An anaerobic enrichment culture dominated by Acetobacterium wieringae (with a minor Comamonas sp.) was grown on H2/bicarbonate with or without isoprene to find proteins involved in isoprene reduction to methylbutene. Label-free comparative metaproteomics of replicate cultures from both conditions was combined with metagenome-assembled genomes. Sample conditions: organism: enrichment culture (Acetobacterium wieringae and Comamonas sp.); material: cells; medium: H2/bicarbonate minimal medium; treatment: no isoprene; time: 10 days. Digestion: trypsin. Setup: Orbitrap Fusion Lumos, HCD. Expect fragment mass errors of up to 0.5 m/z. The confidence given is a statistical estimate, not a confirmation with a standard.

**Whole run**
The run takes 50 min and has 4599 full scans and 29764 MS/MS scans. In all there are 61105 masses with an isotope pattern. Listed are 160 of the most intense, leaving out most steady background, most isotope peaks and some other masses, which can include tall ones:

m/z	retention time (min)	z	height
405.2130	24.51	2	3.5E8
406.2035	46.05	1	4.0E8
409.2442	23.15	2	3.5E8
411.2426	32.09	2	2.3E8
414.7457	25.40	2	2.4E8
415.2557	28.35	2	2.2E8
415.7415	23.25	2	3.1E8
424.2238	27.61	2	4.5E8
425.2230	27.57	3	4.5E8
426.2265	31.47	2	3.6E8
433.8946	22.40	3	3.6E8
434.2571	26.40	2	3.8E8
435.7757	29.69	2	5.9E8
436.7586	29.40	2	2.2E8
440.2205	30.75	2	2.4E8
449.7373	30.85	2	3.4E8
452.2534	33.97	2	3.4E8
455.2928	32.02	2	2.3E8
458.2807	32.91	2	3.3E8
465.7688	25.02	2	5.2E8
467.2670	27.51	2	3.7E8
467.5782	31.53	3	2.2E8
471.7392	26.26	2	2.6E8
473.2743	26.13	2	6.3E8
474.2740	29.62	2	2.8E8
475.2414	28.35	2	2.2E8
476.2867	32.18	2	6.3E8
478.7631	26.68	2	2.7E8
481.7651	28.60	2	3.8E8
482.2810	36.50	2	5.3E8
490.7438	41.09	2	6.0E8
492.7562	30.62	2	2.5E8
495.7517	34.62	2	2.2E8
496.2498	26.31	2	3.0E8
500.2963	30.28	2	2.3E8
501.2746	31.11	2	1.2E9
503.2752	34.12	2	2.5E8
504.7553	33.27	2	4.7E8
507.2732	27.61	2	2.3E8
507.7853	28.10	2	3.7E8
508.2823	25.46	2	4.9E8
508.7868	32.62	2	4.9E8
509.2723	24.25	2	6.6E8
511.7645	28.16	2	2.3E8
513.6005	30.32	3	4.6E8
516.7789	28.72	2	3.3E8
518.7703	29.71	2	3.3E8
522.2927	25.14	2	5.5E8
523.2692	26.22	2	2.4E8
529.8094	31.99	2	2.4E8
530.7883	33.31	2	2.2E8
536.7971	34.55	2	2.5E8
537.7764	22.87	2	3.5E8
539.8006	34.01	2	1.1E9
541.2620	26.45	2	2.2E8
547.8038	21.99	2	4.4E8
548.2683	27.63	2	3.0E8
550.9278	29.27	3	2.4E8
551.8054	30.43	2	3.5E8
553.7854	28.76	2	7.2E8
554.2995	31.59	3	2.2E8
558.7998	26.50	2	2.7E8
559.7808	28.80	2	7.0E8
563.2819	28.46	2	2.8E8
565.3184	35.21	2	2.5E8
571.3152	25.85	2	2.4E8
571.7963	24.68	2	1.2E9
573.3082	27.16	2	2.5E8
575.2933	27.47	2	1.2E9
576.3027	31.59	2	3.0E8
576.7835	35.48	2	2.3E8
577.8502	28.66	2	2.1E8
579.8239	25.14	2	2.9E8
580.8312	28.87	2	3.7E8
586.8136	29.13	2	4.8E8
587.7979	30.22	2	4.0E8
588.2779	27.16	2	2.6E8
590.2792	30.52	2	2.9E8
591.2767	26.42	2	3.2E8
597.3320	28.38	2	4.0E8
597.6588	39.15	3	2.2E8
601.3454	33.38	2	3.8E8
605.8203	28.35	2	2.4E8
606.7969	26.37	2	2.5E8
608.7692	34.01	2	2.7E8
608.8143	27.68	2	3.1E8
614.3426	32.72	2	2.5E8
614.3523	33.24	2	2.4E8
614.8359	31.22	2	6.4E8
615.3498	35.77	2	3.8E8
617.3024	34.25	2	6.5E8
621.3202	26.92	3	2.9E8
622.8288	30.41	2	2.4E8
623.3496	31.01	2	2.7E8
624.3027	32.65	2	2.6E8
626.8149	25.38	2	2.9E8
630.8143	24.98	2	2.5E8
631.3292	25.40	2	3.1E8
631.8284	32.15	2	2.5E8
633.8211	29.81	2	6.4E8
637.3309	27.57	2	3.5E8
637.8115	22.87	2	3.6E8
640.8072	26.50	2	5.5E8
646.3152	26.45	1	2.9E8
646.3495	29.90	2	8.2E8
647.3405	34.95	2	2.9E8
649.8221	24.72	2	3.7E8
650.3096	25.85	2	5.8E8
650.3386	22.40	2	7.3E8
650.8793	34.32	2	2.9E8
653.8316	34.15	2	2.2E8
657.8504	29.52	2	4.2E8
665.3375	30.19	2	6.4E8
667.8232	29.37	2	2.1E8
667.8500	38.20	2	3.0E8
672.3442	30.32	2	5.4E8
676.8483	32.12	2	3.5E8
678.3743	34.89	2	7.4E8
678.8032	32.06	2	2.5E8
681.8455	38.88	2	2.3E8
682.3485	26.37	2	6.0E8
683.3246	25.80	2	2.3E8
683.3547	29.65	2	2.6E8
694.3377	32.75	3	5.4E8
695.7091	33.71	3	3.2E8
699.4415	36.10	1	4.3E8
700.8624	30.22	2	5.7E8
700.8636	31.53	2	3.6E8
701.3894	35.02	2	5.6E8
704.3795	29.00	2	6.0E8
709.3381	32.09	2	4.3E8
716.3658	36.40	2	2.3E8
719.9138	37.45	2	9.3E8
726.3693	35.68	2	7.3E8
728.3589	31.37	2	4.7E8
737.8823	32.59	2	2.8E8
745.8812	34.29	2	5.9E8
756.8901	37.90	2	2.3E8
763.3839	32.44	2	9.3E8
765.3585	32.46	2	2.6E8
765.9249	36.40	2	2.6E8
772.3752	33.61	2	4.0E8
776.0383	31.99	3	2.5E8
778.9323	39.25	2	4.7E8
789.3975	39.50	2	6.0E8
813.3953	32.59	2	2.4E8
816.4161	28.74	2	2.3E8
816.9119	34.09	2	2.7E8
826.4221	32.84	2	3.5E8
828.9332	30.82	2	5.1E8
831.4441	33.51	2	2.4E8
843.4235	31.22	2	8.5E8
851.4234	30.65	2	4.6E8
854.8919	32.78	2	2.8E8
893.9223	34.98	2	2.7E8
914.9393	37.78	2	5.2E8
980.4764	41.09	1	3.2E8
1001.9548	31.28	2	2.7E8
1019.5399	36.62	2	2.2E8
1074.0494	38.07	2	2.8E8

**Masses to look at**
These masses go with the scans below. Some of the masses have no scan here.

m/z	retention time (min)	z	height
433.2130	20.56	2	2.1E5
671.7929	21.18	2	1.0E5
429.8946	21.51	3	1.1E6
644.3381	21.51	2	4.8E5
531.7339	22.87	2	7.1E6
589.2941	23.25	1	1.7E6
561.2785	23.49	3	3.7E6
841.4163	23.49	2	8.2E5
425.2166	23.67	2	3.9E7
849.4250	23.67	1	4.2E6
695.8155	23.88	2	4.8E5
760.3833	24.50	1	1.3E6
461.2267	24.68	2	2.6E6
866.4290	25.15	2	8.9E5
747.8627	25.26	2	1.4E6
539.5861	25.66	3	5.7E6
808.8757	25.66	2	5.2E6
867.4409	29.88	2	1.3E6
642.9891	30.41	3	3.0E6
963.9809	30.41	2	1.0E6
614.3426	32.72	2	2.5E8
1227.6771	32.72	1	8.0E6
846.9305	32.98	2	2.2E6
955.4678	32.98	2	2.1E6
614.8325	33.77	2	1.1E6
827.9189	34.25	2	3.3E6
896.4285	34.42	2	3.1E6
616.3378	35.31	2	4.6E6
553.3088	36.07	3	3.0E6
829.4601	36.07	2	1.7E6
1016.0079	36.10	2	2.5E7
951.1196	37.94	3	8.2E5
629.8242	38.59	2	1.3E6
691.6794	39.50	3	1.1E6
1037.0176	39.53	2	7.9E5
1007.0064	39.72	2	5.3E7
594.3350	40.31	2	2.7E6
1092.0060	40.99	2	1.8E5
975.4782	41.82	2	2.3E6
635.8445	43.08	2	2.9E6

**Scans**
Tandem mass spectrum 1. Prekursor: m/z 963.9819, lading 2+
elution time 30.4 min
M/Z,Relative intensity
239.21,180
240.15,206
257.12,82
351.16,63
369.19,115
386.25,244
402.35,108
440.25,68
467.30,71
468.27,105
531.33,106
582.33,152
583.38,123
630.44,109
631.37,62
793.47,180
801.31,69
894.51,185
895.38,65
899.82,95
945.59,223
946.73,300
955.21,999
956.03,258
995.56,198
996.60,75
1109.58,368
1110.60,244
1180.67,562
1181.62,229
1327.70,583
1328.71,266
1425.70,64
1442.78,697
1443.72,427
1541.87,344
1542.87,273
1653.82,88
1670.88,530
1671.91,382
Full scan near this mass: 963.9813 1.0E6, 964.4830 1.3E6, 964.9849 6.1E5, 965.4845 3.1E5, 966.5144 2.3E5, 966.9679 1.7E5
Peaks accounted for: y3 +QVR (402.35), y4 +E (531.33), y5 +V (630.44), y6 +Y (793.47), y7 +T (894.51), y8 +T (995.56), y9 +N (1109.58), y10 +A (1180.67), y11 +F (1327.70), y12 +D (1442.78), y13 +V (1541.87), y14 +E (1670.88), y15(2+) +K (899.82), b2 +QK (257.12), b3 +E (386.25), b14 (1653.82), y12-NH3 (1425.70), b2-H2O (239.21), b2-NH3 (240.15), b3-NH3 (369.19), b4-H2O (467.30), b4-NH3 (468.27), b5-H2O (582.33), b7-NH3 (801.31), precursor-H2O(2+) (955.21), y7+i (895.38), y8+i (996.60), y9+i (1110.60), y10+i (1181.62), y11+i (1328.71), y12+i (1443.72), y13+i (1542.87), y14+i (1671.91)
Top hit: QKEVDFANTTYVEQVR (secure)

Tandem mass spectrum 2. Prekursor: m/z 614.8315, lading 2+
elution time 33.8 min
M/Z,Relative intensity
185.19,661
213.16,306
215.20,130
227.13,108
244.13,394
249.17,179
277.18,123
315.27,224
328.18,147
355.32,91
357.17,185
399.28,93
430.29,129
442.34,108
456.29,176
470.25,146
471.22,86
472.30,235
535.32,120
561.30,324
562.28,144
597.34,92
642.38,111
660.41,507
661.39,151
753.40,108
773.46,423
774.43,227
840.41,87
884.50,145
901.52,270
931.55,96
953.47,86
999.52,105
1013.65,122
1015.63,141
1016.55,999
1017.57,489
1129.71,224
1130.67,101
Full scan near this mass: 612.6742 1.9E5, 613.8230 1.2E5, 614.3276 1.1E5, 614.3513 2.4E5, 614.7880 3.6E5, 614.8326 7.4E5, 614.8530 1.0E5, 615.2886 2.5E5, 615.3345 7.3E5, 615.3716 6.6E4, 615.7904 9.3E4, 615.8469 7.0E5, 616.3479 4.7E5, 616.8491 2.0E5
Peaks accounted for: y2 +PK (244.13), y3 +A (315.27), y4 +D (430.29), y5 +M (561.30), y6 +V (660.41), y7 +L (773.46), y8 +Q (901.52), y9 +N(deam) (1016.55), y10 +L (1129.71), b2 +VL (213.16), b3 +N(deam) (328.18), b4 +Q (456.29), y2-NH3 (227.13), y6-H2O (642.38), y8-NH3 (884.50), y9-NH3 (999.52), a2 (185.19), y5+i (562.28), y6+i (661.39), y7+i (774.43), y9+i (1017.57), y10+i (1130.67)
Top hit: VLN(deam)QLVMDAPK (secure)

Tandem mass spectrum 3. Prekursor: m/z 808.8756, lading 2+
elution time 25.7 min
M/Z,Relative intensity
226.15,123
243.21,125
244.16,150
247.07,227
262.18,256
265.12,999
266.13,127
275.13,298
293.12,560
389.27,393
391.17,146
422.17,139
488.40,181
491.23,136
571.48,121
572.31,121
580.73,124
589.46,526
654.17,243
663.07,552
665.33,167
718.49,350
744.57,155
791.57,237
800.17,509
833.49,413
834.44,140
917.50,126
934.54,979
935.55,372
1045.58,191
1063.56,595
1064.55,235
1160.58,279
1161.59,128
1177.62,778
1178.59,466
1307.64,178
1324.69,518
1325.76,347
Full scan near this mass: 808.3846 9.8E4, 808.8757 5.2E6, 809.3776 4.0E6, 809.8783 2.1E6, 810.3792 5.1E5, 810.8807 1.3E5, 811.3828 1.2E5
Peaks accounted for: y3 +NKK (389.27), y4 +V (488.40), y5 +T (589.46), y6 +E (718.49), y7 +D (833.49), y8 +T (934.54), y9 +E (1063.56), y10 +N (1177.62), y11 +F (1324.69), y11(2+) (663.07), y12(2+) +Y (744.57), b2 +EY (293.12), y5-H2O (571.48), y5-NH3 (572.31), y8-NH3 (917.50), y9-H2O (1045.58), y10-NH3 (1160.58), y11-NH3 (1307.64), b2-H2O (275.13), b3-H2O (422.17), b5-H2O (665.33), a2 (265.12), precursor-H2O(2+) (800.17), y7+i (834.44), y8+i (935.55), y9+i (1064.55), y10-NH3+i (1161.59), y10+i (1178.59), y11+i (1325.76)
Top hit: EYFNETDETVNKK (secure)

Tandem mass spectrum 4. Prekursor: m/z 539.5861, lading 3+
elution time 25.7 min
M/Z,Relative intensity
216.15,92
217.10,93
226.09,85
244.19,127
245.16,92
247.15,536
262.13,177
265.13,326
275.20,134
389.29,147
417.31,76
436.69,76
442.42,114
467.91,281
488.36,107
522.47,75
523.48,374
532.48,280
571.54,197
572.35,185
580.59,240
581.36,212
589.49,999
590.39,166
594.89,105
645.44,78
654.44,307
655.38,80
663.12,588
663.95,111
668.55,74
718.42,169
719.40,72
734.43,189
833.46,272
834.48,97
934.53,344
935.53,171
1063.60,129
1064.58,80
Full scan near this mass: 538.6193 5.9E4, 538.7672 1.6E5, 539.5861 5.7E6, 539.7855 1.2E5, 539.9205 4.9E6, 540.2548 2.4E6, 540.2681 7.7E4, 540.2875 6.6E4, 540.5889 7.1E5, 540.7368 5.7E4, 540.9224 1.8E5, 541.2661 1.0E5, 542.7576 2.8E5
Same neutral mass as scan 3, in a different charge state and at about the same time. Shared peaks include scan 3's y3, y4, y6, y7, y8, y9 and y11(2+).
Peaks accounted for: y2 +KK (275.20), y3 +N (389.29), y4 +V (488.36), y6 +ET (718.42), y7 +D (833.46), y7(2+) (417.31), y8 +T (934.53), y8(2+) (467.91), y9 +E (1063.60), y9(2+) (532.48), y11(2+) +FN (663.12), y11(3+) (442.42), y9-H2O(2+) (523.48), a2 (265.13), y5 or y10(2+) (589.49), y6+i (719.40), y7+i (834.48), y8+i (935.53), y9+i (1064.58)
Top hit: EYFNETDETVNKK (secure)

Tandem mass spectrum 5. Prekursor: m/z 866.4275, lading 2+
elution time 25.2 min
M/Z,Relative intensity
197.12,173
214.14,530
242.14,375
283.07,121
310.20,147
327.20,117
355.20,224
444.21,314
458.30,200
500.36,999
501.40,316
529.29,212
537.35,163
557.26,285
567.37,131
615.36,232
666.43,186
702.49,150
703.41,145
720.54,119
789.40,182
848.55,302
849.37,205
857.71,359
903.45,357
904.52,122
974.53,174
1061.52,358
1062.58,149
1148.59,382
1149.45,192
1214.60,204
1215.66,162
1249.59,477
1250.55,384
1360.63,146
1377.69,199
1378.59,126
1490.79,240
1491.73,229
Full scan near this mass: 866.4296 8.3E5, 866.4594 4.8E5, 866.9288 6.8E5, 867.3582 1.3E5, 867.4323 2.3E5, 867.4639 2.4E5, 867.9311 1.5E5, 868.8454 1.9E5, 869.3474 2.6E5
Peaks accounted for: y5 (500.36), y6 +D (615.36), y7 +S (702.49), y8 +S (789.40), y9 +N (903.45), y10 +A (974.53), y11 +S (1061.52), y12 +S (1148.59), y13 +T (1249.59), y14 +Q (1377.69), y15 +L (1490.79), b2 +QI (242.14), b3 +L (355.20), y14-NH3 (1360.63), b5-NH3 (567.37), b12-H2O (1214.60), a2 (214.14), a3 (327.20), precursor-H2O(2+) (857.71), y5+i (501.40), y9+i (904.52), y11+i (1062.58), y12+i (1149.45), b12-H2O+i (1215.66), y13+i (1250.55), y14+i (1378.59), y15+i (1491.73)
Top hit: QILQTSSANSSDPNAAK (secure)

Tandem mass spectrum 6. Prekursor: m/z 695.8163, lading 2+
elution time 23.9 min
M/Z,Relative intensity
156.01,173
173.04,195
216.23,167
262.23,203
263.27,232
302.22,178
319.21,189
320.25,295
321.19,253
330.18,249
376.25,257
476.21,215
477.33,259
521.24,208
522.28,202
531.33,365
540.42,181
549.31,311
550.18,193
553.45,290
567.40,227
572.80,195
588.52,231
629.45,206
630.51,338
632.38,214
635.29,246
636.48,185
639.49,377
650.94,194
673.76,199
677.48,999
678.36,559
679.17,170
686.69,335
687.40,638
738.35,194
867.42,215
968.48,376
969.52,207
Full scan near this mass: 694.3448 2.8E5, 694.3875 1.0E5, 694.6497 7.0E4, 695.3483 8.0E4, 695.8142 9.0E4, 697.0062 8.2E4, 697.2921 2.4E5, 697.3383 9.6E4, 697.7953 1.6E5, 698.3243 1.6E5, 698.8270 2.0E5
Peaks accounted for: no assignments
Top hit: unassigned

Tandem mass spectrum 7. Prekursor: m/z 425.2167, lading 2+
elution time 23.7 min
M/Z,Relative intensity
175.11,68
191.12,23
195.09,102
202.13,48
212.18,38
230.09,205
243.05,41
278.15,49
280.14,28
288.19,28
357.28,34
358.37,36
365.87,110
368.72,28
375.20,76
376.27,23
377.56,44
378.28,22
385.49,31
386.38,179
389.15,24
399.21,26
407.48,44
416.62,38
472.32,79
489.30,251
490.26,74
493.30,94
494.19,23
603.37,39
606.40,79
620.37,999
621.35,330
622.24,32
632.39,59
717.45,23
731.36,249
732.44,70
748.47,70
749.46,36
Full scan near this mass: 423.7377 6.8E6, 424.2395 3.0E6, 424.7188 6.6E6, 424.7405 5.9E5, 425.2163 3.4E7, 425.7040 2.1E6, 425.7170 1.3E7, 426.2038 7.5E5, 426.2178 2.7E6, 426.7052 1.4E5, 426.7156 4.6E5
Peaks accounted for: y1 +R (175.11), y2 +L (288.19), y3 +S (375.20), y4 +N (489.30), y5 +M (620.37), y6 +Q (748.47), b2 +TQ (230.09), y3-H2O (357.28), y4-NH3 (472.32), y5-NH3 (603.37), y6-NH3 (731.36), y6-H2O(2+) (365.87), b2-H2O (212.18), a2 (202.13), y3+i (376.27), y4+i (490.26), y5+i (621.35), y6-NH3+i (732.44), y6+i (749.46)
Top hit: TQMNSLR (secure)

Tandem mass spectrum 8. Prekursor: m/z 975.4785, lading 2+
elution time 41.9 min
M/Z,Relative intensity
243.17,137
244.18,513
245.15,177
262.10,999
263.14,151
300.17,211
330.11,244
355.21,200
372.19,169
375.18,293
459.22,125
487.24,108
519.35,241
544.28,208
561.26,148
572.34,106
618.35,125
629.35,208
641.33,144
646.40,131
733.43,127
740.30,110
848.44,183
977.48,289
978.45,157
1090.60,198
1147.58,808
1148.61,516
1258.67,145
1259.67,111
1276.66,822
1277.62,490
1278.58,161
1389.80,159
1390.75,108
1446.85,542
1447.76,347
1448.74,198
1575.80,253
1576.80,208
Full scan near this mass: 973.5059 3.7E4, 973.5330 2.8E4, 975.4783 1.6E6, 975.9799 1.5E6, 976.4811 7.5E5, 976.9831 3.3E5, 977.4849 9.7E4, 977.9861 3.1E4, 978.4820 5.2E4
Peaks accounted for: y2 +PK (244.18), y3 +Q (372.19), y4 +F (519.35), y5 +V (618.35), y6 +D (733.43), y7 +D (848.44), y8 +E (977.48), y9 +L (1090.60), y10 +G (1147.58), y11 +E (1276.66), y12 +I (1389.80), y13 +G (1446.85), y14 +E (1575.80), b2 +FN (262.10), b3 +L (375.18), b5 +EG (561.26), y3-NH3 (355.21), y11-H2O (1258.67), b4-NH3 (487.24), b5-NH3 (544.28), a6 (646.40), y8+i (978.45), y10+i (1148.61), y11-H2O+i (1259.67), y11+i (1277.62), y12+i (1390.75), y13+i (1447.76), y14+i (1576.80)
Top hit: FNLEGIEGLEDDVFQPK (secure)

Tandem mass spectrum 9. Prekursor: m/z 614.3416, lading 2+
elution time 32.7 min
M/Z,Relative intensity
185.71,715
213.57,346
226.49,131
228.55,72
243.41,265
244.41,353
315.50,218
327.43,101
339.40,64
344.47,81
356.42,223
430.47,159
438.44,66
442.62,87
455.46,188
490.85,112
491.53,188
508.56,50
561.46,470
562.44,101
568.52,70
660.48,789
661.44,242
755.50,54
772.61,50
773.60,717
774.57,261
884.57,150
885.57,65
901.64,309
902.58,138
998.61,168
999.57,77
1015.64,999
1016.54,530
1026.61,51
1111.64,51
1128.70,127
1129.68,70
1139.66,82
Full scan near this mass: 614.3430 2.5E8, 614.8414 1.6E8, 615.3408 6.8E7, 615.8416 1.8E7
Relative to scan 2, the neutral mass is about 0.98 Da lighter. Shared peaks include that scan's b2, y2, y3, y4, y5, y6, y7 and y8.
Peaks accounted for: y2 +PK (244.41), y3 +A (315.50), y4 +D (430.47), y5 +M (561.46), y6 +V (660.48), y7 +L (773.60), y8 +Q (901.64), y9 +N (1015.64), y9(2+) (508.56), y10 +L (1128.70), b2 +VL (213.57), b3 +N (327.43), b4 +Q (455.46), b5 +L (568.52), y2-H2O (226.49), y7-H2O (755.50), y8-NH3 (884.57), y8-H2O(2+) (442.62), y9-NH3 (998.61), y10-NH3 (1111.64), b4-NH3 (438.44), y5+i (562.44), y6+i (661.44), y7+i (774.57), y8+i (902.58), y9-NH3+i (999.57), y9+i (1016.54), y10+i (1129.68)
Top hit: VLNQLVMDAPK (secure)

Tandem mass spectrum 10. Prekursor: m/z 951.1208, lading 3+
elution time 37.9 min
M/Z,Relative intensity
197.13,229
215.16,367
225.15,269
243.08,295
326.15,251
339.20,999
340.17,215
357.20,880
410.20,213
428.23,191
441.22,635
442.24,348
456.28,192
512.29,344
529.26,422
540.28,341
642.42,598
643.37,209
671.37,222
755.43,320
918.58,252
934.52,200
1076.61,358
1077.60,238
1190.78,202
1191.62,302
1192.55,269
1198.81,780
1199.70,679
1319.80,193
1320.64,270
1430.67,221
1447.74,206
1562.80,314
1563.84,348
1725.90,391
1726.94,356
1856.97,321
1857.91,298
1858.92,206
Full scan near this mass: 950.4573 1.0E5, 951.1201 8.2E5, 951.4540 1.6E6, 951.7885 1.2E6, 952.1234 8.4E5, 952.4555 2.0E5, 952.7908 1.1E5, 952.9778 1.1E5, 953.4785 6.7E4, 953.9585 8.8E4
Peaks accounted for: y4 (442.24), y5 +S (529.26), y6 +L (642.42), y7 +I (755.43), y8 +Y (918.58), y10 +SA (1076.61), y11 +D (1191.62), y12 +Q (1319.80), y13 +Q (1447.74), y14 +D (1562.80), y15 +Y (1725.90), y16 +M (1856.97), y21(2+) (1198.81), b2 +EL (243.08), b3 +N (357.20), b4 +V (456.28), y5-NH3 (512.29), y13-NH3 (1430.67), b2-H2O (225.15), b3-H2O (339.20), a2 (215.16), a4 (428.23), y6+i (643.37), y10+i (1077.60), y11+i (1192.55), y14+i (1563.84), y15+i (1726.94), y16+i (1857.91)
Top hit: ELNVPLDDVMYDQQDSAYILSGHTK (secure)

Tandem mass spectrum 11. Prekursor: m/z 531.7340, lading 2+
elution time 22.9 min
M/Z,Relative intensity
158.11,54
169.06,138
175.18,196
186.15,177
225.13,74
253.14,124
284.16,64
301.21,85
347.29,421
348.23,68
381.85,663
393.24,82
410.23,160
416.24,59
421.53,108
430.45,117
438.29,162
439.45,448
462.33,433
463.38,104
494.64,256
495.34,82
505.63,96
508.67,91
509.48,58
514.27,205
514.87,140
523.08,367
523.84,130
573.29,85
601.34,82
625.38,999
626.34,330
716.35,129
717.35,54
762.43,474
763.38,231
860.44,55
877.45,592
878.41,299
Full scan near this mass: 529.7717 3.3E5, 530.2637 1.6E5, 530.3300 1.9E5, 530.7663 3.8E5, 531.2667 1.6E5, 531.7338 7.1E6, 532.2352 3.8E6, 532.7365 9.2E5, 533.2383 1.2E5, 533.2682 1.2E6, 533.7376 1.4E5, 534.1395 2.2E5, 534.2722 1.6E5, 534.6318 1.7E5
Peaks accounted for: y1 +R (175.18), y3 +TA (347.29), y4 +D (462.33), y5 +Y (625.38), y6 +H (762.43), y6(2+) (381.85), y7 +D (877.45), y7(2+) (439.45), b2 +GQ (186.15), b3 +D (301.21), b4 +H (438.29), b5 +Y (601.34), b6 +D (716.35), y7-H2O(2+) (430.45), b2-NH3 (169.06), b3-NH3 (284.16), a4 (410.23), a5 (573.29), precursor-H2O(2+) (523.08), y4+i (463.38), y5+i (626.34), b6+i (717.35), y6+i (763.38), y7+i (878.41)
Top hit: GQDHYDTAR (secure)

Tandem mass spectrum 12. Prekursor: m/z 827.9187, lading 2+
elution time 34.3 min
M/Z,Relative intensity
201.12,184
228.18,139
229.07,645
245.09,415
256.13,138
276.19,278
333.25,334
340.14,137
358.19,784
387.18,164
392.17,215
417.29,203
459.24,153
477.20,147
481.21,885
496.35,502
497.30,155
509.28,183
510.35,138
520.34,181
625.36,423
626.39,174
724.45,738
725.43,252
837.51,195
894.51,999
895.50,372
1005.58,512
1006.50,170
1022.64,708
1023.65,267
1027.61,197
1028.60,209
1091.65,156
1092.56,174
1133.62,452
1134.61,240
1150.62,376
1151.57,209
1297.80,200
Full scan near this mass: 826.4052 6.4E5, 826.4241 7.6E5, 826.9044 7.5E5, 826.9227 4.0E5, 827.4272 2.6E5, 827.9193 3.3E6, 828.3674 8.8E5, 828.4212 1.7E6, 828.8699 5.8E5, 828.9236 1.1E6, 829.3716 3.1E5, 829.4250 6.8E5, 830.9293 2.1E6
Peaks accounted for: y3 +SVK (333.25), y4 +Y (496.35), y5 +E (625.36), y6 +V (724.45), y7 +I (837.51), y8 +G (894.51), y9 +Q (1022.64), y10 +Q (1150.62), y11 +F (1297.80), b2 +ID (229.07), b3 +E (358.19), y2-H2O (228.18), y9-NH3 (1005.58), y10-NH3 (1133.62), b3-H2O (340.14), a2 (201.12), a4 (477.20), y4+i (497.30), y5+i (626.39), y6+i (725.43), y8+i (895.50), y9-NH3+i (1006.50), y9+i (1023.65), y10-NH3+i (1134.61), y10+i (1151.57)
Top hit: IDEFQQGIVEYSVK (secure)

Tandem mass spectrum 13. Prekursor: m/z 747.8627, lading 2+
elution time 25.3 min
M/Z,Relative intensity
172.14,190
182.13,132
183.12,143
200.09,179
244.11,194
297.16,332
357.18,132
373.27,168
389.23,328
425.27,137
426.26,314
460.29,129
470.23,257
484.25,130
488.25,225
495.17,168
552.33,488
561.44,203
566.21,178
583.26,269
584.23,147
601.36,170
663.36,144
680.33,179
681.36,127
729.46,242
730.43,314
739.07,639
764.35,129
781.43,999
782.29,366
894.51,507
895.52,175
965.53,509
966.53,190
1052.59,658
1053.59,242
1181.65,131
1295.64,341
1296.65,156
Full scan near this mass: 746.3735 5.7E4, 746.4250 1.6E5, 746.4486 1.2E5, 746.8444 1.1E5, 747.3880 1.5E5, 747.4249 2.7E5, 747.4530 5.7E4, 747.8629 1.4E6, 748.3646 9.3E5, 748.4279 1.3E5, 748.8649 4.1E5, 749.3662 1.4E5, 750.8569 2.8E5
Peaks accounted for: y3 +NQK (389.23), y4 +Y (552.33), y5 +Q (680.33), y6 +T (781.43), y7 +I (894.51), y8 +A (965.53), y9 +S (1052.59), y10 +E (1181.65), y11 +N (1295.64), b2 +QA (200.09), b6 (601.36), y5-NH3 (663.36), y6-NH3 (764.35), b2-H2O (182.13), b2-NH3 (183.12), b3-NH3 (297.16), b4-H2O (425.27), b4-NH3 (426.26), b6-H2O (583.26), a2 (172.14), precursor-H2O(2+) (739.07), y6+i (782.29), y7+i (895.52), y8+i (966.53), y9+i (1053.59), y11+i (1296.65)
Top hit: QANESAITQYNQK (secure)

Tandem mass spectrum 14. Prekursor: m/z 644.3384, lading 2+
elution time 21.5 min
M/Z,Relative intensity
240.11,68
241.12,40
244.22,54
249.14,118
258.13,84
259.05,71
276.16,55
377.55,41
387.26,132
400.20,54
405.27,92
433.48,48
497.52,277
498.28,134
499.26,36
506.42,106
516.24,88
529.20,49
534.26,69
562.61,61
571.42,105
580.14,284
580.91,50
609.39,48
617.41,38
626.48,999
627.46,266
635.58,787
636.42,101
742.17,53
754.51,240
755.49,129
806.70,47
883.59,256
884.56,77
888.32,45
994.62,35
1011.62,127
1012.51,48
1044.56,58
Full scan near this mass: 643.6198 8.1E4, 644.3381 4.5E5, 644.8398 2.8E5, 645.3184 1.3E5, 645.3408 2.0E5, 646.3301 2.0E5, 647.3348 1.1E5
Peaks accounted for: y2 +PK (244.22), y3 +R (400.20), y5 +PE (626.48), y6 +K (754.51), y7 +E (883.59), y8 +Q (1011.62), y9(2+) +F (580.14), b3 +EFQ (405.27), b4 +E (534.26), b7 +KPE (888.32), b8 +R (1044.56), y5-NH3 (609.39), y8-NH3 (994.62), y8-H2O(2+) (497.52), b3-H2O (387.26), b4-H2O (516.24), a2 (249.14), y8(2+) or a4 (506.42), precursor-H2O(2+) (635.58), y5+i (627.46), y6+i (755.49), y7+i (884.56), y8+i (1012.51)
Top hit: EFQEKPERPK (secure)

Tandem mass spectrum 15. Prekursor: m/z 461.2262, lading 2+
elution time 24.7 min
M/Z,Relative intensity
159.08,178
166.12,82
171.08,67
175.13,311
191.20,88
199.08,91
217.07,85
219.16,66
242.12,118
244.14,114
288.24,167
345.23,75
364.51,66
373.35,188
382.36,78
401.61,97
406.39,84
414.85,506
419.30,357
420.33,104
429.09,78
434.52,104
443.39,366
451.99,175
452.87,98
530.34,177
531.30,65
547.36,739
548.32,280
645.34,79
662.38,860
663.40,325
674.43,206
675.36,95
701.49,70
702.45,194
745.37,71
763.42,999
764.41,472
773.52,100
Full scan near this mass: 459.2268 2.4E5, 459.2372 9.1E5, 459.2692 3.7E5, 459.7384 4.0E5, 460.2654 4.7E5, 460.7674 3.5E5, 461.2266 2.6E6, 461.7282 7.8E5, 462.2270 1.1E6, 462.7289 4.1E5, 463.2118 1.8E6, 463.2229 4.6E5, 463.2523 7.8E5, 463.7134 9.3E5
Peaks accounted for: y1 +R (175.13), y2 +I (288.24), y3 +M (419.30), y4 +Q (547.36), y5 +D (662.38), y6 +T (763.42), y6(2+) (382.36), b2 +GT (159.08), y4-NH3 (530.34), y5-NH3 (645.34), y6-H2O (745.37), y6-H2O(2+) (373.35), b3-H2O (242.12), y3+i (420.33), y4-NH3+i (531.30), y4+i (548.32), y5+i (663.40), y6+i (764.41)
Top hit: GTTDQMIR (probable)

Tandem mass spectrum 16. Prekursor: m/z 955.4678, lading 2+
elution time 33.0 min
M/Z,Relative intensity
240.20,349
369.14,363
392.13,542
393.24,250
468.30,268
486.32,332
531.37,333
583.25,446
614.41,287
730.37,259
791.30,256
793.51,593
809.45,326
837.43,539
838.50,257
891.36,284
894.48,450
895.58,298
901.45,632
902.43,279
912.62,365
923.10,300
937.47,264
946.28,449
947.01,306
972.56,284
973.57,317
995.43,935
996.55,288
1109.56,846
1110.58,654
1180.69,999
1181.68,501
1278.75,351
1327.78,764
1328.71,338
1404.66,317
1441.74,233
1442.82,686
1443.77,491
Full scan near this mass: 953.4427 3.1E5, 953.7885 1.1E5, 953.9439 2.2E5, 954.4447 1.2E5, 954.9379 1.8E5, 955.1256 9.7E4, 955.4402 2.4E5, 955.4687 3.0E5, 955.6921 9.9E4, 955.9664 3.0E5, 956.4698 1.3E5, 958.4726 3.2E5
Compared with scan 1, this peptide measures about 17.03 Da lighter. Shared peaks include that scan's y4, y6, y7, y8, y9, y10, y11 and y12. Shifted by that mass: that scan's b2 to 240.20, b3 to 369.14.
Peaks accounted for: y4 (531.37), y6 +YV (793.51), y7 +T (894.48), y8 +T (995.43), y9 +N (1109.56), y10 +A (1180.69), y11 +F (1327.78), y12 +D (1442.82), b2 +(pyro)-QK (240.20), b3 +E (369.14), b4 +V (468.30), b5 +D (583.25), b6 +F (730.37), precursor-H2O(2+) (946.28), y7+i (895.58), y8+i (996.55), y9+i (1110.58), y10+i (1181.68), y11+i (1328.71), y12+i (1443.77)
Top hit: (pyro)-QKEVDFANTTYVEQVR (secure)

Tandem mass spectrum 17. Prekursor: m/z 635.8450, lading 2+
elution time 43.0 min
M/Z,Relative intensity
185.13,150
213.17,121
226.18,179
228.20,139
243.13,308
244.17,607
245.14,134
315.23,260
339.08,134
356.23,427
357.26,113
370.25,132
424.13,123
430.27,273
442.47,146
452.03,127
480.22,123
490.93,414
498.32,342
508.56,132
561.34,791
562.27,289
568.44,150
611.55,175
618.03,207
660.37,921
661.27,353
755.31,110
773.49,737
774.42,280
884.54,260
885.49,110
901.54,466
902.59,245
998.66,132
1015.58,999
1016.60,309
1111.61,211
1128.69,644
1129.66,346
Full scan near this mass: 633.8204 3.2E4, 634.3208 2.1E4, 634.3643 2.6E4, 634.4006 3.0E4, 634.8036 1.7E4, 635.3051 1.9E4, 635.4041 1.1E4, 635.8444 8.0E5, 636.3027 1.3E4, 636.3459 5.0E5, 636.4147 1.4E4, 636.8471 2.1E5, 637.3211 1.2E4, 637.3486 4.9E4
Relative to scan 9, the neutral mass is about 43.01 Da heavier. Recurring here: scan 9's y4, y5, y6, y7, y8, y9, y9(2+) and y10. Moved by the same mass: scan 9's b3 to 370.25, b4 to 498.32, b5 to 611.55.
Peaks accounted for: y2 +PK (244.17), y3 +A (315.23), y4 +D (430.27), y5 +M (561.34), y6 +V (660.37), y7 +L (773.49), y8 +Q (901.54), y9 +N (1015.58), y9(2+) (508.56), y10 +L (1128.69), b3 +(carb)-VLN (370.25), b4 +Q (498.32), b5 +L (611.55), y2-H2O (226.18), y8-NH3 (884.54), y8-H2O(2+) (442.47), y10-NH3 (1111.61), b4-H2O (480.22), a2 (228.20), y5+i (562.27), y6+i (661.27), y7+i (774.42), y8-NH3+i (885.49), y8+i (902.59), y9+i (1016.60), y10+i (1129.66)
Top hit: (carb)-VLNQLVMDAPK (probable)

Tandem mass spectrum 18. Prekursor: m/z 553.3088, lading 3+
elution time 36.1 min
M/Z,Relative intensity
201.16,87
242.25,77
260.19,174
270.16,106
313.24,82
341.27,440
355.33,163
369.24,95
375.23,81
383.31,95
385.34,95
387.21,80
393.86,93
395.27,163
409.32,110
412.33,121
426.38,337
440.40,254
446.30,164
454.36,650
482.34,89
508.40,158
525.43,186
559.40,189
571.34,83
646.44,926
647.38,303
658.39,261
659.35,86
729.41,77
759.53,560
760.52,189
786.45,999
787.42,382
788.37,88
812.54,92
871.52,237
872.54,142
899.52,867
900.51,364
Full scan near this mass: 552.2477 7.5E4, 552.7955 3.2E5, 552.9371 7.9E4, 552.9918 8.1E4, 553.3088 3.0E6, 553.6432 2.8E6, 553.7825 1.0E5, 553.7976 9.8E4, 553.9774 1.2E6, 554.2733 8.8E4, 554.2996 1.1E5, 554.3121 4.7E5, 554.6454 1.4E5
Peaks accounted for: y2 +LK (260.19), y3 +D (375.23), y4 +A (446.30), y5 +L (559.40), y6 +S (646.44), y7 +I (759.53), b2 +IR (270.16), b6 (658.39), b7 +A (729.41), b8 +G (786.45), b8(2+) (393.86), b9 +L (899.52), y6+i (647.38), b6+i (659.35), y7+i (760.52), b8+i (787.42), b9+i (900.51)
Top hit: IRDTGDAGLISLADLK (secure)

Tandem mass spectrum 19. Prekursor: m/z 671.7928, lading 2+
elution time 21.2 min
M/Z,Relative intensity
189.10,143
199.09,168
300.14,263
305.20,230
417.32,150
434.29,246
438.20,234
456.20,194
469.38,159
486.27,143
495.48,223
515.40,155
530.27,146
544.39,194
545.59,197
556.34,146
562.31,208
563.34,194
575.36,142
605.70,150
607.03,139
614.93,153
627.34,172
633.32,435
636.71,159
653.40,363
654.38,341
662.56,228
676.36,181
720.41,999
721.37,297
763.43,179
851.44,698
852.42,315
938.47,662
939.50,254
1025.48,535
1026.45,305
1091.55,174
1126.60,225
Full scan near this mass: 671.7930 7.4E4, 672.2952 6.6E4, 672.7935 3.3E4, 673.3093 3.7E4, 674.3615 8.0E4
Peaks accounted for: y3 +SAK (305.20), y4 +E (434.29), y5 +Q (562.31), y6 +A (633.32), y7 +S (720.41), y8 +M (851.44), y9 +S (938.47), y10 +S (1025.48), y11 +T (1126.60), y5-H2O (544.39), b2-H2O (199.09), b3-H2O (300.14), a2 (189.10), y4-NH3 or y8-H2O(2+) (417.32), y7+i (721.37), y8+i (852.42), y9+i (939.50), y10+i (1026.45)
Top hit: ESTSSMSAQESAK (secure)

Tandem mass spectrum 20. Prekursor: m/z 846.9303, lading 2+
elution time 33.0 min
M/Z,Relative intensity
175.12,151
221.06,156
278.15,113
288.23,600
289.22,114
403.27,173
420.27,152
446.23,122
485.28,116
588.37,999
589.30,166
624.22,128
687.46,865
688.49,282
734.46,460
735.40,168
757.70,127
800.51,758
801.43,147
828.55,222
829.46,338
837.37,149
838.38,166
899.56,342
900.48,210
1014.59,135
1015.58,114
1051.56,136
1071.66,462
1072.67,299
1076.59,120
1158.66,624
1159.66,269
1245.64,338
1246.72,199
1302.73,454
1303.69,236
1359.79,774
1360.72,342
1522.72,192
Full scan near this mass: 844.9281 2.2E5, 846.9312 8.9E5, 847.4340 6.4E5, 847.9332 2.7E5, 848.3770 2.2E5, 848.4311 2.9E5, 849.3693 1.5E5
Peaks accounted for: y1 +R (175.12), y2 +L (288.23), y3 +D (403.27), y5 +GQ (588.37), y6 +V (687.46), y7 +I (800.51), y8 +V (899.56), y9 +D (1014.59), y10 +G (1071.66), y11 +S (1158.66), y12 +S (1245.64), y13 +G (1302.73), y14 +G (1359.79), y15 +Y (1522.72), a5 (420.27), y5+i (589.30), y6+i (688.49), y7+i (801.43), y8+i (900.48), y10+i (1072.67), y11+i (1159.66), y12+i (1246.72), y13+i (1303.69), y14+i (1360.72)
Top hit: GIYGGSSGDVIVGQDLR (secure)

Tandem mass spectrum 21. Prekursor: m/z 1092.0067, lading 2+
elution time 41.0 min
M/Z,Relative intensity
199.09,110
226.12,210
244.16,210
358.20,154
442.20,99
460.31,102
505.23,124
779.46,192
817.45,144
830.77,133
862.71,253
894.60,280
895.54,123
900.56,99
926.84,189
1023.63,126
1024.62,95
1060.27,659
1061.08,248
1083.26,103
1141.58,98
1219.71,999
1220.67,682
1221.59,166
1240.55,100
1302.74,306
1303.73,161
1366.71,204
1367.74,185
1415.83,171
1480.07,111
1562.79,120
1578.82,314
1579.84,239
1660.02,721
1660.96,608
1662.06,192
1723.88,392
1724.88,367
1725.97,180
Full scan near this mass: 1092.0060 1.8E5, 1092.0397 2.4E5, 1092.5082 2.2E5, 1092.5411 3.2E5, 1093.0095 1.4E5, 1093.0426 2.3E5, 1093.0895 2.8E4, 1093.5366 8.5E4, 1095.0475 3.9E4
Peaks accounted for: y9 (1141.58), y10 +V (1240.55), y13 +PQI (1578.82), b2-H2O (199.09), precursor-H2O(2+) (1083.26), y13+i (1579.84)
Top hit: DTAETSPQIVLDDLEMDKY (uncertain)

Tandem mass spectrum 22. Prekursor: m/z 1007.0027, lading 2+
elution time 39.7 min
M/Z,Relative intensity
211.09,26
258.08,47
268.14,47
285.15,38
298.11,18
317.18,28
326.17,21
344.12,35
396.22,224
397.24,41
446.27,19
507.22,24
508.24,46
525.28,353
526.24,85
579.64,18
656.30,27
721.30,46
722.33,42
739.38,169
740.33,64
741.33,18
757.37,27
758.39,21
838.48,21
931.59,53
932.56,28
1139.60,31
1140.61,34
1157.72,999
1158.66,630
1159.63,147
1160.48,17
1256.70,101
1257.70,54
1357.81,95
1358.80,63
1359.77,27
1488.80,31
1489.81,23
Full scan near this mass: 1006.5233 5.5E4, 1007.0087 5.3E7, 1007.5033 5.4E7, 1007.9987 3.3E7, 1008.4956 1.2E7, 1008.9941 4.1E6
Peaks accounted for: y3 +AAR (317.18), y4 +E (446.27), y9 (931.59), y11 +PE (1157.72), y12 +V (1256.70), y13 +T (1357.81), y14 +M (1488.80), b2 +IN(-nh3) (211.09), b3 +G (268.14), b4 +Q (396.22), b5 +E (525.28), b6 +M (656.30), b7 +T (757.37), y11-NH3 (1140.61), b5-H2O (507.22), b5-NH3 (508.24), b7-H2O (739.38), b8-H2O (838.48), b4+i (397.24), b5+i (526.24), y9+i (932.56), y11+i (1158.66), y12+i (1257.70), y13+i (1358.80), y14+i (1489.81)
Top hit: IN(-nh3)GQEMTVPEGTTILEAAR (favoured)

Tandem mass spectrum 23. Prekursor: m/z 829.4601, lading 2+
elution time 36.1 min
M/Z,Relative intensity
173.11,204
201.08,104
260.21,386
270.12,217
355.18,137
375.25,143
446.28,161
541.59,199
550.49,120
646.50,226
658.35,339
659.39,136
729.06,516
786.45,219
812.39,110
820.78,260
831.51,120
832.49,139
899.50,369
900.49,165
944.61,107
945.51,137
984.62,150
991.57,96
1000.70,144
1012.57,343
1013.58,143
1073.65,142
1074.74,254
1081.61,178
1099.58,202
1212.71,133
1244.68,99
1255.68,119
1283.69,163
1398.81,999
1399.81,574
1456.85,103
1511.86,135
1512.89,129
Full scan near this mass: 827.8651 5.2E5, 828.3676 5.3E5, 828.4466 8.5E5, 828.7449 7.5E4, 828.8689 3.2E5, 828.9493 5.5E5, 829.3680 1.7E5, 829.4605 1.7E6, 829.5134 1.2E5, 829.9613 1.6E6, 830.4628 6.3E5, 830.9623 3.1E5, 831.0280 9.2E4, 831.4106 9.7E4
Same neutral mass as scan 18, in a different charge state and at about the same time. The peaks in common include scan 18's b2, b6, b8, b9, y2, y3, y4 and y6.
Peaks accounted for: y2 +LK (260.21), y3 +D (375.25), y4 +A (446.28), y6 +SL (646.50), y10 (1000.70), b2 +IR (270.12), b6 (658.35), b8 +AG (786.45), b9 +L (899.50), b10 +I (1012.57), b11 +S (1099.58), b11(2+) (550.49), b12 +L (1212.71), b13 +A (1283.69), b14 +D (1398.81), b15 +L (1511.86), b11-H2O (1081.61), y13-H2O or a13 (1255.68), precursor-H2O(2+) (820.78), b6+i (659.39), b9+i (900.49), b10+i (1013.58), b14+i (1399.81), b15+i (1512.89)
Top hit: IRDTGDAGLISLADLK (secure)

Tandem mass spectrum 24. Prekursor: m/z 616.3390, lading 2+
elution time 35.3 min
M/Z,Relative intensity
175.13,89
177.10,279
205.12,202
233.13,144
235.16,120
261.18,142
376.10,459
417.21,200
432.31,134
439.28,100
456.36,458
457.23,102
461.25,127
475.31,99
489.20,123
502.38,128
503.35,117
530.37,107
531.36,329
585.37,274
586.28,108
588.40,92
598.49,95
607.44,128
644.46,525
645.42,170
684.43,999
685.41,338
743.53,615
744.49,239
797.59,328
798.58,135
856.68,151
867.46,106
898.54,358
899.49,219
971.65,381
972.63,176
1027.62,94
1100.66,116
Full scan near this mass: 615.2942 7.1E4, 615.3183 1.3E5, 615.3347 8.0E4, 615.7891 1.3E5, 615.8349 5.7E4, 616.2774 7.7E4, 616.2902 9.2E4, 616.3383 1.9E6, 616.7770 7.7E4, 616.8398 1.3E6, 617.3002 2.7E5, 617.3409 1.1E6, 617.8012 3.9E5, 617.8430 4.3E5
Peaks accounted for: y1 +R (175.13), y4 +SAV (432.31), y5 +V (531.36), y6 +I (644.46), y7 +V (743.53), y8 +I (856.68), y9 +D (971.65), y10 +E (1100.66), b2 +ME (261.18), b3 +D (376.10), b4 +I (489.20), b5 +V (588.40), a2 (233.13), a4 (461.25), precursor-H2O(2+) (607.44), y6+i (645.42), y7+i (744.49), y9+i (972.63)
Top hit: MEDIVIVSAVR (secure)

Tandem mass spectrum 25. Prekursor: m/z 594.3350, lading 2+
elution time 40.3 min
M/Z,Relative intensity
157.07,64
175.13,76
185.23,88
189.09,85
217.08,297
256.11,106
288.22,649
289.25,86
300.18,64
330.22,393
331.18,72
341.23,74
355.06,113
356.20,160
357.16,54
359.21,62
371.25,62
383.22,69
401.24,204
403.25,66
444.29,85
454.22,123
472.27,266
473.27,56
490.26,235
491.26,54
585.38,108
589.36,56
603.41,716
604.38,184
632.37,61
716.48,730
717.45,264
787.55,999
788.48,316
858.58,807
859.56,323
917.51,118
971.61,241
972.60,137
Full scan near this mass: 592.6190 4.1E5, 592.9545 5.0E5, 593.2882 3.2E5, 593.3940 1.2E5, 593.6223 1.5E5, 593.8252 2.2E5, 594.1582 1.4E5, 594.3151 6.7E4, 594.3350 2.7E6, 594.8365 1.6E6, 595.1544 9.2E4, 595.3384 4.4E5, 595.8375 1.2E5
Peaks accounted for: y1 +R (175.13), y2 +I (288.22), y3 +D (403.25), y4 +S (490.26), y5 +I (603.41), y6 +I (716.48), y6(2+) (359.21), y7 +A (787.55), y8 +A (858.58), y9 +L (971.61), b2 +TD (217.08), b3 +L (330.22), b4 +A (401.24), b5 +A (472.27), y1-H2O (157.07), b4-H2O (383.22), b5-H2O (454.22), a2 (189.09), a5 (444.29), y4+i (491.26), y5+i (604.38), y6+i (717.45), y7+i (788.48), y8+i (859.56), y9+i (972.60)
Top hit: TDLAAIISDIR (secure)

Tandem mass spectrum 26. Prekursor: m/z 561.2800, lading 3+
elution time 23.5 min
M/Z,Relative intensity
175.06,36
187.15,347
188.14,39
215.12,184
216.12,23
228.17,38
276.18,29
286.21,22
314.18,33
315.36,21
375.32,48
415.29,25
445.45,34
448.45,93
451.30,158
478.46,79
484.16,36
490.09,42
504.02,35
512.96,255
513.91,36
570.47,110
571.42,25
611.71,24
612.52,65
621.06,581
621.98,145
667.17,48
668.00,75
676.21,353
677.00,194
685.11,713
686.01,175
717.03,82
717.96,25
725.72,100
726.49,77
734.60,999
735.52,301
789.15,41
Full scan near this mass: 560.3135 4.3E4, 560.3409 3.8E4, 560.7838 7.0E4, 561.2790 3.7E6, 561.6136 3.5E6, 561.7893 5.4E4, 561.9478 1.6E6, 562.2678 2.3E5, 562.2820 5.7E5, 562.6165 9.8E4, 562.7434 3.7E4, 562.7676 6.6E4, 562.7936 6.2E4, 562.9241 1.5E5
Peaks accounted for: y1 +R (175.06), y7(2+) (448.45), y8(2+) +E (512.96), y9(2+) +D (570.47), y10(2+) +T (621.06), y11(2+) +Q (685.11), y12(2+) +V (734.60), b2 +DV (215.12), b12(2+) (676.21), a2 (187.15), a3 (286.21), y12-H2O(2+) or y12-NH3(2+) (725.72)
Top hit: DVVQTDEHEQGLRR (secure)

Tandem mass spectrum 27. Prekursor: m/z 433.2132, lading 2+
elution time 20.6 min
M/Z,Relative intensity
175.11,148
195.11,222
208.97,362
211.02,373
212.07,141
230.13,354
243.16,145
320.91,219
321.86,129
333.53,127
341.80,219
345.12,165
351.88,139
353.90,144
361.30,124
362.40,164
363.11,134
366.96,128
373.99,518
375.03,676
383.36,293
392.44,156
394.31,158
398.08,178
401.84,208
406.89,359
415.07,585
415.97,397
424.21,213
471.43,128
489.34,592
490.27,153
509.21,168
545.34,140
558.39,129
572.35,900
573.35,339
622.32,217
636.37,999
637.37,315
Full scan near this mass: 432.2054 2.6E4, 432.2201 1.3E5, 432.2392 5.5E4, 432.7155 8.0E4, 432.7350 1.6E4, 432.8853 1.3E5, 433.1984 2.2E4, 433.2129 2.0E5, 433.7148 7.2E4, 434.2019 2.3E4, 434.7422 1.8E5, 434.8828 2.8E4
Compared with scan 7, this peptide measures about 15.99 Da heavier. Recurring here: scan 7's b2, y1, y3 and y4. Shifted by that mass: scan 7's y5 to 636.37.
Peaks accounted for: y1 +R (175.11), y3 +SL (375.03), y4 +N (489.34), y5 +M(ox) (636.37), b2 +TQ (230.13), precursor-H2O(2+) (424.21), y4+i (490.27), y5+i (637.37)
Top hit: TQM(ox)NSLR (probable)

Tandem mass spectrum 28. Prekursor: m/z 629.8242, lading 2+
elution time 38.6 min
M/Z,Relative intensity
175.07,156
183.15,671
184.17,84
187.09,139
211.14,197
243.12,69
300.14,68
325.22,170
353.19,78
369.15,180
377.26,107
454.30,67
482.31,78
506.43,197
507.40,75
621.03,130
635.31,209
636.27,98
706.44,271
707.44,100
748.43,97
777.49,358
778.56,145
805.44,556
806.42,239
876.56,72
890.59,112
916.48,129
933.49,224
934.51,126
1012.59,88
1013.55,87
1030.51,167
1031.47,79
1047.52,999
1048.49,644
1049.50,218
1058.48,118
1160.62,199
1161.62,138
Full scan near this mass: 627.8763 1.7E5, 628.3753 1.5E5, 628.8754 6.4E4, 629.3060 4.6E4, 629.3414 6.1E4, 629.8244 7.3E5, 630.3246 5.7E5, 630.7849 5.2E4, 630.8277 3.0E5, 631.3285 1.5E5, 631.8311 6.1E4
Peaks accounted for: y1 +R (175.07), y6 (706.44), y7 +A (777.49), y8 +I (890.59), b2 +(pyro)-QA (183.15), b4 +GE (369.15), b5 +I (482.31), a5 (454.30), precursor-H2O(2+) (621.03), y6+i (707.44), y7+i (778.56)
Top hit: (pyro)-QAGEIAGFVVER (probable)

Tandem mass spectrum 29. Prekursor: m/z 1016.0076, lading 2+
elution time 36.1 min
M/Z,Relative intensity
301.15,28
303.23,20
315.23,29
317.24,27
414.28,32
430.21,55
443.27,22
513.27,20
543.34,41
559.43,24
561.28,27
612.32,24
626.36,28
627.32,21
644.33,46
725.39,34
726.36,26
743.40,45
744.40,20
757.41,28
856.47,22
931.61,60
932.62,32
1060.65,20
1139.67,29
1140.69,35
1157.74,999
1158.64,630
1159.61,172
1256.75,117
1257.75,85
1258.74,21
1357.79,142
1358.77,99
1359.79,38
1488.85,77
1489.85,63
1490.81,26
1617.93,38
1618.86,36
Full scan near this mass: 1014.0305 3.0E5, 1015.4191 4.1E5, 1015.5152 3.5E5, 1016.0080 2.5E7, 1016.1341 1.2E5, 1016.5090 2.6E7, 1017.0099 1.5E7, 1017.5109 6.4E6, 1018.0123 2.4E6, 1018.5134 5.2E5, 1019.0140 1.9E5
Peaks accounted for: y3 +AAR (317.24), y5 +LE (559.43), y9 (931.61), y10 +E (1060.65), y11 +P (1157.74), y12 +V (1256.75), y13 +T (1357.79), y14 +M (1488.85), y15 +E (1617.93), b4 (414.28), b5 +E (543.34), b7-H2O (757.41), b8-H2O (856.47), y9+i (932.62), y11+i (1158.64), y12+i (1257.75), y13+i (1358.77), y14+i (1489.85), y15+i (1618.86)
Top hit: IN(deam)GQEMTVPEGTTILEAAR (probable)

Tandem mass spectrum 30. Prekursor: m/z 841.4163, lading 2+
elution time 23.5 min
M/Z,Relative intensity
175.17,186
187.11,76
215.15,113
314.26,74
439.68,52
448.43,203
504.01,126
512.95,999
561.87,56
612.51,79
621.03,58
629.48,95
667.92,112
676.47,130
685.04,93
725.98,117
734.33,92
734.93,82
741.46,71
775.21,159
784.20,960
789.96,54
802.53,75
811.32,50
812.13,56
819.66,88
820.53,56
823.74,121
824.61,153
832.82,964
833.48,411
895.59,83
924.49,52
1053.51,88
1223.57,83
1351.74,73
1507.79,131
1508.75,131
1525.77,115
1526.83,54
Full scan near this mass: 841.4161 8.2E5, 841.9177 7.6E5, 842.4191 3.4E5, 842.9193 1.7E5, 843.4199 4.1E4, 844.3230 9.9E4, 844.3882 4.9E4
Same neutral mass as scan 26, in a different charge state and at about the same time. Shared peaks include that scan's b2, y1, y7(2+), y8(2+), y10(2+), y11(2+) and y12(2+).
Peaks accounted for: y1 +R (175.17), y5 (629.48), y7 +HE (895.59), y7(2+) (448.43), y8(2+) +E (512.95), y10(2+) +TD (621.03), y11(2+) +Q (685.04), y12(2+) +V (734.33), y13(2+) +V (784.20), b2 +DV (215.15), b8 (924.49), b9 +E (1053.51), b13 (1507.79), y5-NH3 (612.51), y6-NH3 (741.46), y8-H2O(2+) (504.01), y10-NH3 (1223.57), y13-H2O(2+) (775.21), a2 (187.11), precursor-H2O(2+) (832.82), b13+i (1508.75)
Top hit: DVVQTDEHEQGLRR (secure)

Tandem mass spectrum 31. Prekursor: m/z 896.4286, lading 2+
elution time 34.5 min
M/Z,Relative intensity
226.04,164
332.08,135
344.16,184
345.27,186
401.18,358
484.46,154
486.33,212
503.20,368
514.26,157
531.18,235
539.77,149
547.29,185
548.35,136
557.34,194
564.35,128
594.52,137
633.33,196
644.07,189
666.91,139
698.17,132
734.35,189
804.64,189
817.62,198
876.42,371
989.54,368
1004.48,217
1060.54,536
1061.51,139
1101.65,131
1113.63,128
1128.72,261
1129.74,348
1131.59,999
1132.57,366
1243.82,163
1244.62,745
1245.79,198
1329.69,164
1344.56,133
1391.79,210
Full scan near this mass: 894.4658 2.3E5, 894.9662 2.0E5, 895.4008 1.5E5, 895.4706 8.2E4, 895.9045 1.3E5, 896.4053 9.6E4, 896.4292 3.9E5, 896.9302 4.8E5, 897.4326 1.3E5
Peaks accounted for: y3 +TPK (345.27), y7 (633.33), y9 +DQ (876.42), y10 +L (989.54), y11 +A (1060.54), y12 +A (1131.59), y13 +I (1244.62), y14 +F (1391.79), b3 +NDN (344.16), b4 +G (401.18), y10-H2O(2+) (486.33), y12-H2O (1113.63), y12-H2O(2+) (557.34), b5-NH3 (531.18), y11+i (1061.51), y12+i (1132.57), y13+i (1245.79)
Top hit: NDNGFIAALDQSGGSTPK (secure)

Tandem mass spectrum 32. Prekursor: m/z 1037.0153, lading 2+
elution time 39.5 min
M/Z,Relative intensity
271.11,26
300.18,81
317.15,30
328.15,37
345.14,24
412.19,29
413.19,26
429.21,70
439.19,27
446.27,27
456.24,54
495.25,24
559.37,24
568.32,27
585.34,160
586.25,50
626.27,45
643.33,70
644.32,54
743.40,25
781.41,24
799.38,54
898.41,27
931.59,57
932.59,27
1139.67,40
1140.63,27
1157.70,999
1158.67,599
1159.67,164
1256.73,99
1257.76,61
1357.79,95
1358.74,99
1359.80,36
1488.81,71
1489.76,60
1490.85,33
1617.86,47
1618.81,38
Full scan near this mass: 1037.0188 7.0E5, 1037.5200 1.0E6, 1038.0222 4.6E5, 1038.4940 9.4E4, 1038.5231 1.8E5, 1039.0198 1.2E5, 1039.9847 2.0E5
Compared with scan 29, the neutral mass is about 42.02 Da heavier. Shared peaks include that scan's y3, y5, y9, y11, y12, y13, y14 and y15. Moved by the same mass: that scan's b4 to 456.24, b5 to 585.34.
Peaks accounted for: y3 +AAR (317.15), y4 +E (446.27), y5 +L (559.37), y9 (931.59), y11 +PE (1157.70), y12 +V (1256.73), y13 +T (1357.79), y14 +M (1488.81), y15 +E (1617.86), b2 +(carb)-IN (271.11), b3 +G (328.15), b4 +Q (456.24), b5 +E (585.34), y4-NH3 (429.21), y11-H2O (1139.67), b4-NH3 (439.19), b5-NH3 (568.32), b7-H2O (799.38), b8-H2O (898.41), a3 or y3-NH3 (300.18), b5+i (586.25), y9+i (932.59), y11+i (1158.67), y12+i (1257.76), y13+i (1358.74), y14+i (1489.76), y15+i (1618.81)
Top hit: (carb)-INGQEMTVPEGTTILEAAR (probable)

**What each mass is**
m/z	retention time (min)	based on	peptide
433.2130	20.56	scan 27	TQM(ox)NSLR
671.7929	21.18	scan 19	ESTSSMSAQESAK
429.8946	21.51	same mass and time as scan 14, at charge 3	EFQEKPERPK
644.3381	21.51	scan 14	EFQEKPERPK
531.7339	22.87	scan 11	GQDHYDTAR
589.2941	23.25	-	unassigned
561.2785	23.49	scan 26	DVVQTDEHEQGLRR
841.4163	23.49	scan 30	DVVQTDEHEQGLRR
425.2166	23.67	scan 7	TQMNSLR
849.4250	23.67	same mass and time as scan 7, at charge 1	TQMNSLR
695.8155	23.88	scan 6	unassigned
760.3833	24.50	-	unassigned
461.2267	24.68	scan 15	GTTDQMIR
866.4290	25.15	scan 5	QILQTSSANSSDPNAAK
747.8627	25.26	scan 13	QANESAITQYNQK
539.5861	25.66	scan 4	EYFNETDETVNKK
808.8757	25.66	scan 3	EYFNETDETVNKK
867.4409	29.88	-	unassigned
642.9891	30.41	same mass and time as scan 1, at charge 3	QKEVDFANTTYVEQVR
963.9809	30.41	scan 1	QKEVDFANTTYVEQVR
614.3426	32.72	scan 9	VLNQLVMDAPK
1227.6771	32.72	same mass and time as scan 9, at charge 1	VLNQLVMDAPK
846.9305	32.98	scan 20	GIYGGSSGDVIVGQDLR
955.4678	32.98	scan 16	(pyro)-QKEVDFANTTYVEQVR
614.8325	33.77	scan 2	VLN(deam)QLVMDAPK
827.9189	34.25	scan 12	IDEFQQGIVEYSVK
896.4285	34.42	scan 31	NDNGFIAALDQSGGSTPK
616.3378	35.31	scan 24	MEDIVIVSAVR
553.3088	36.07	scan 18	IRDTGDAGLISLADLK
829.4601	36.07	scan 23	IRDTGDAGLISLADLK
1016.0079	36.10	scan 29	IN(deam)GQEMTVPEGTTILEAAR
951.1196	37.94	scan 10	ELNVPLDDVMYDQQDSAYILSGHTK
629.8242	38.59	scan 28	(pyro)-QAGEIAGFVVER
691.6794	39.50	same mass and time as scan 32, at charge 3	(carb)-INGQEMTVPEGTTILEAAR
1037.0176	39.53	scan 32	(carb)-INGQEMTVPEGTTILEAAR
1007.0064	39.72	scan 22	IN(-nh3)GQEMTVPEGTTILEAAR (uncertain)
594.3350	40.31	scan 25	TDLAAIISDIR
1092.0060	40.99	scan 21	DTAETSPQIVLDDLEMDKY (uncertain)
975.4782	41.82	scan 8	FNLEGIEGLEDDVFQPK
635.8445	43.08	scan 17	(carb)-VLNQLVMDAPK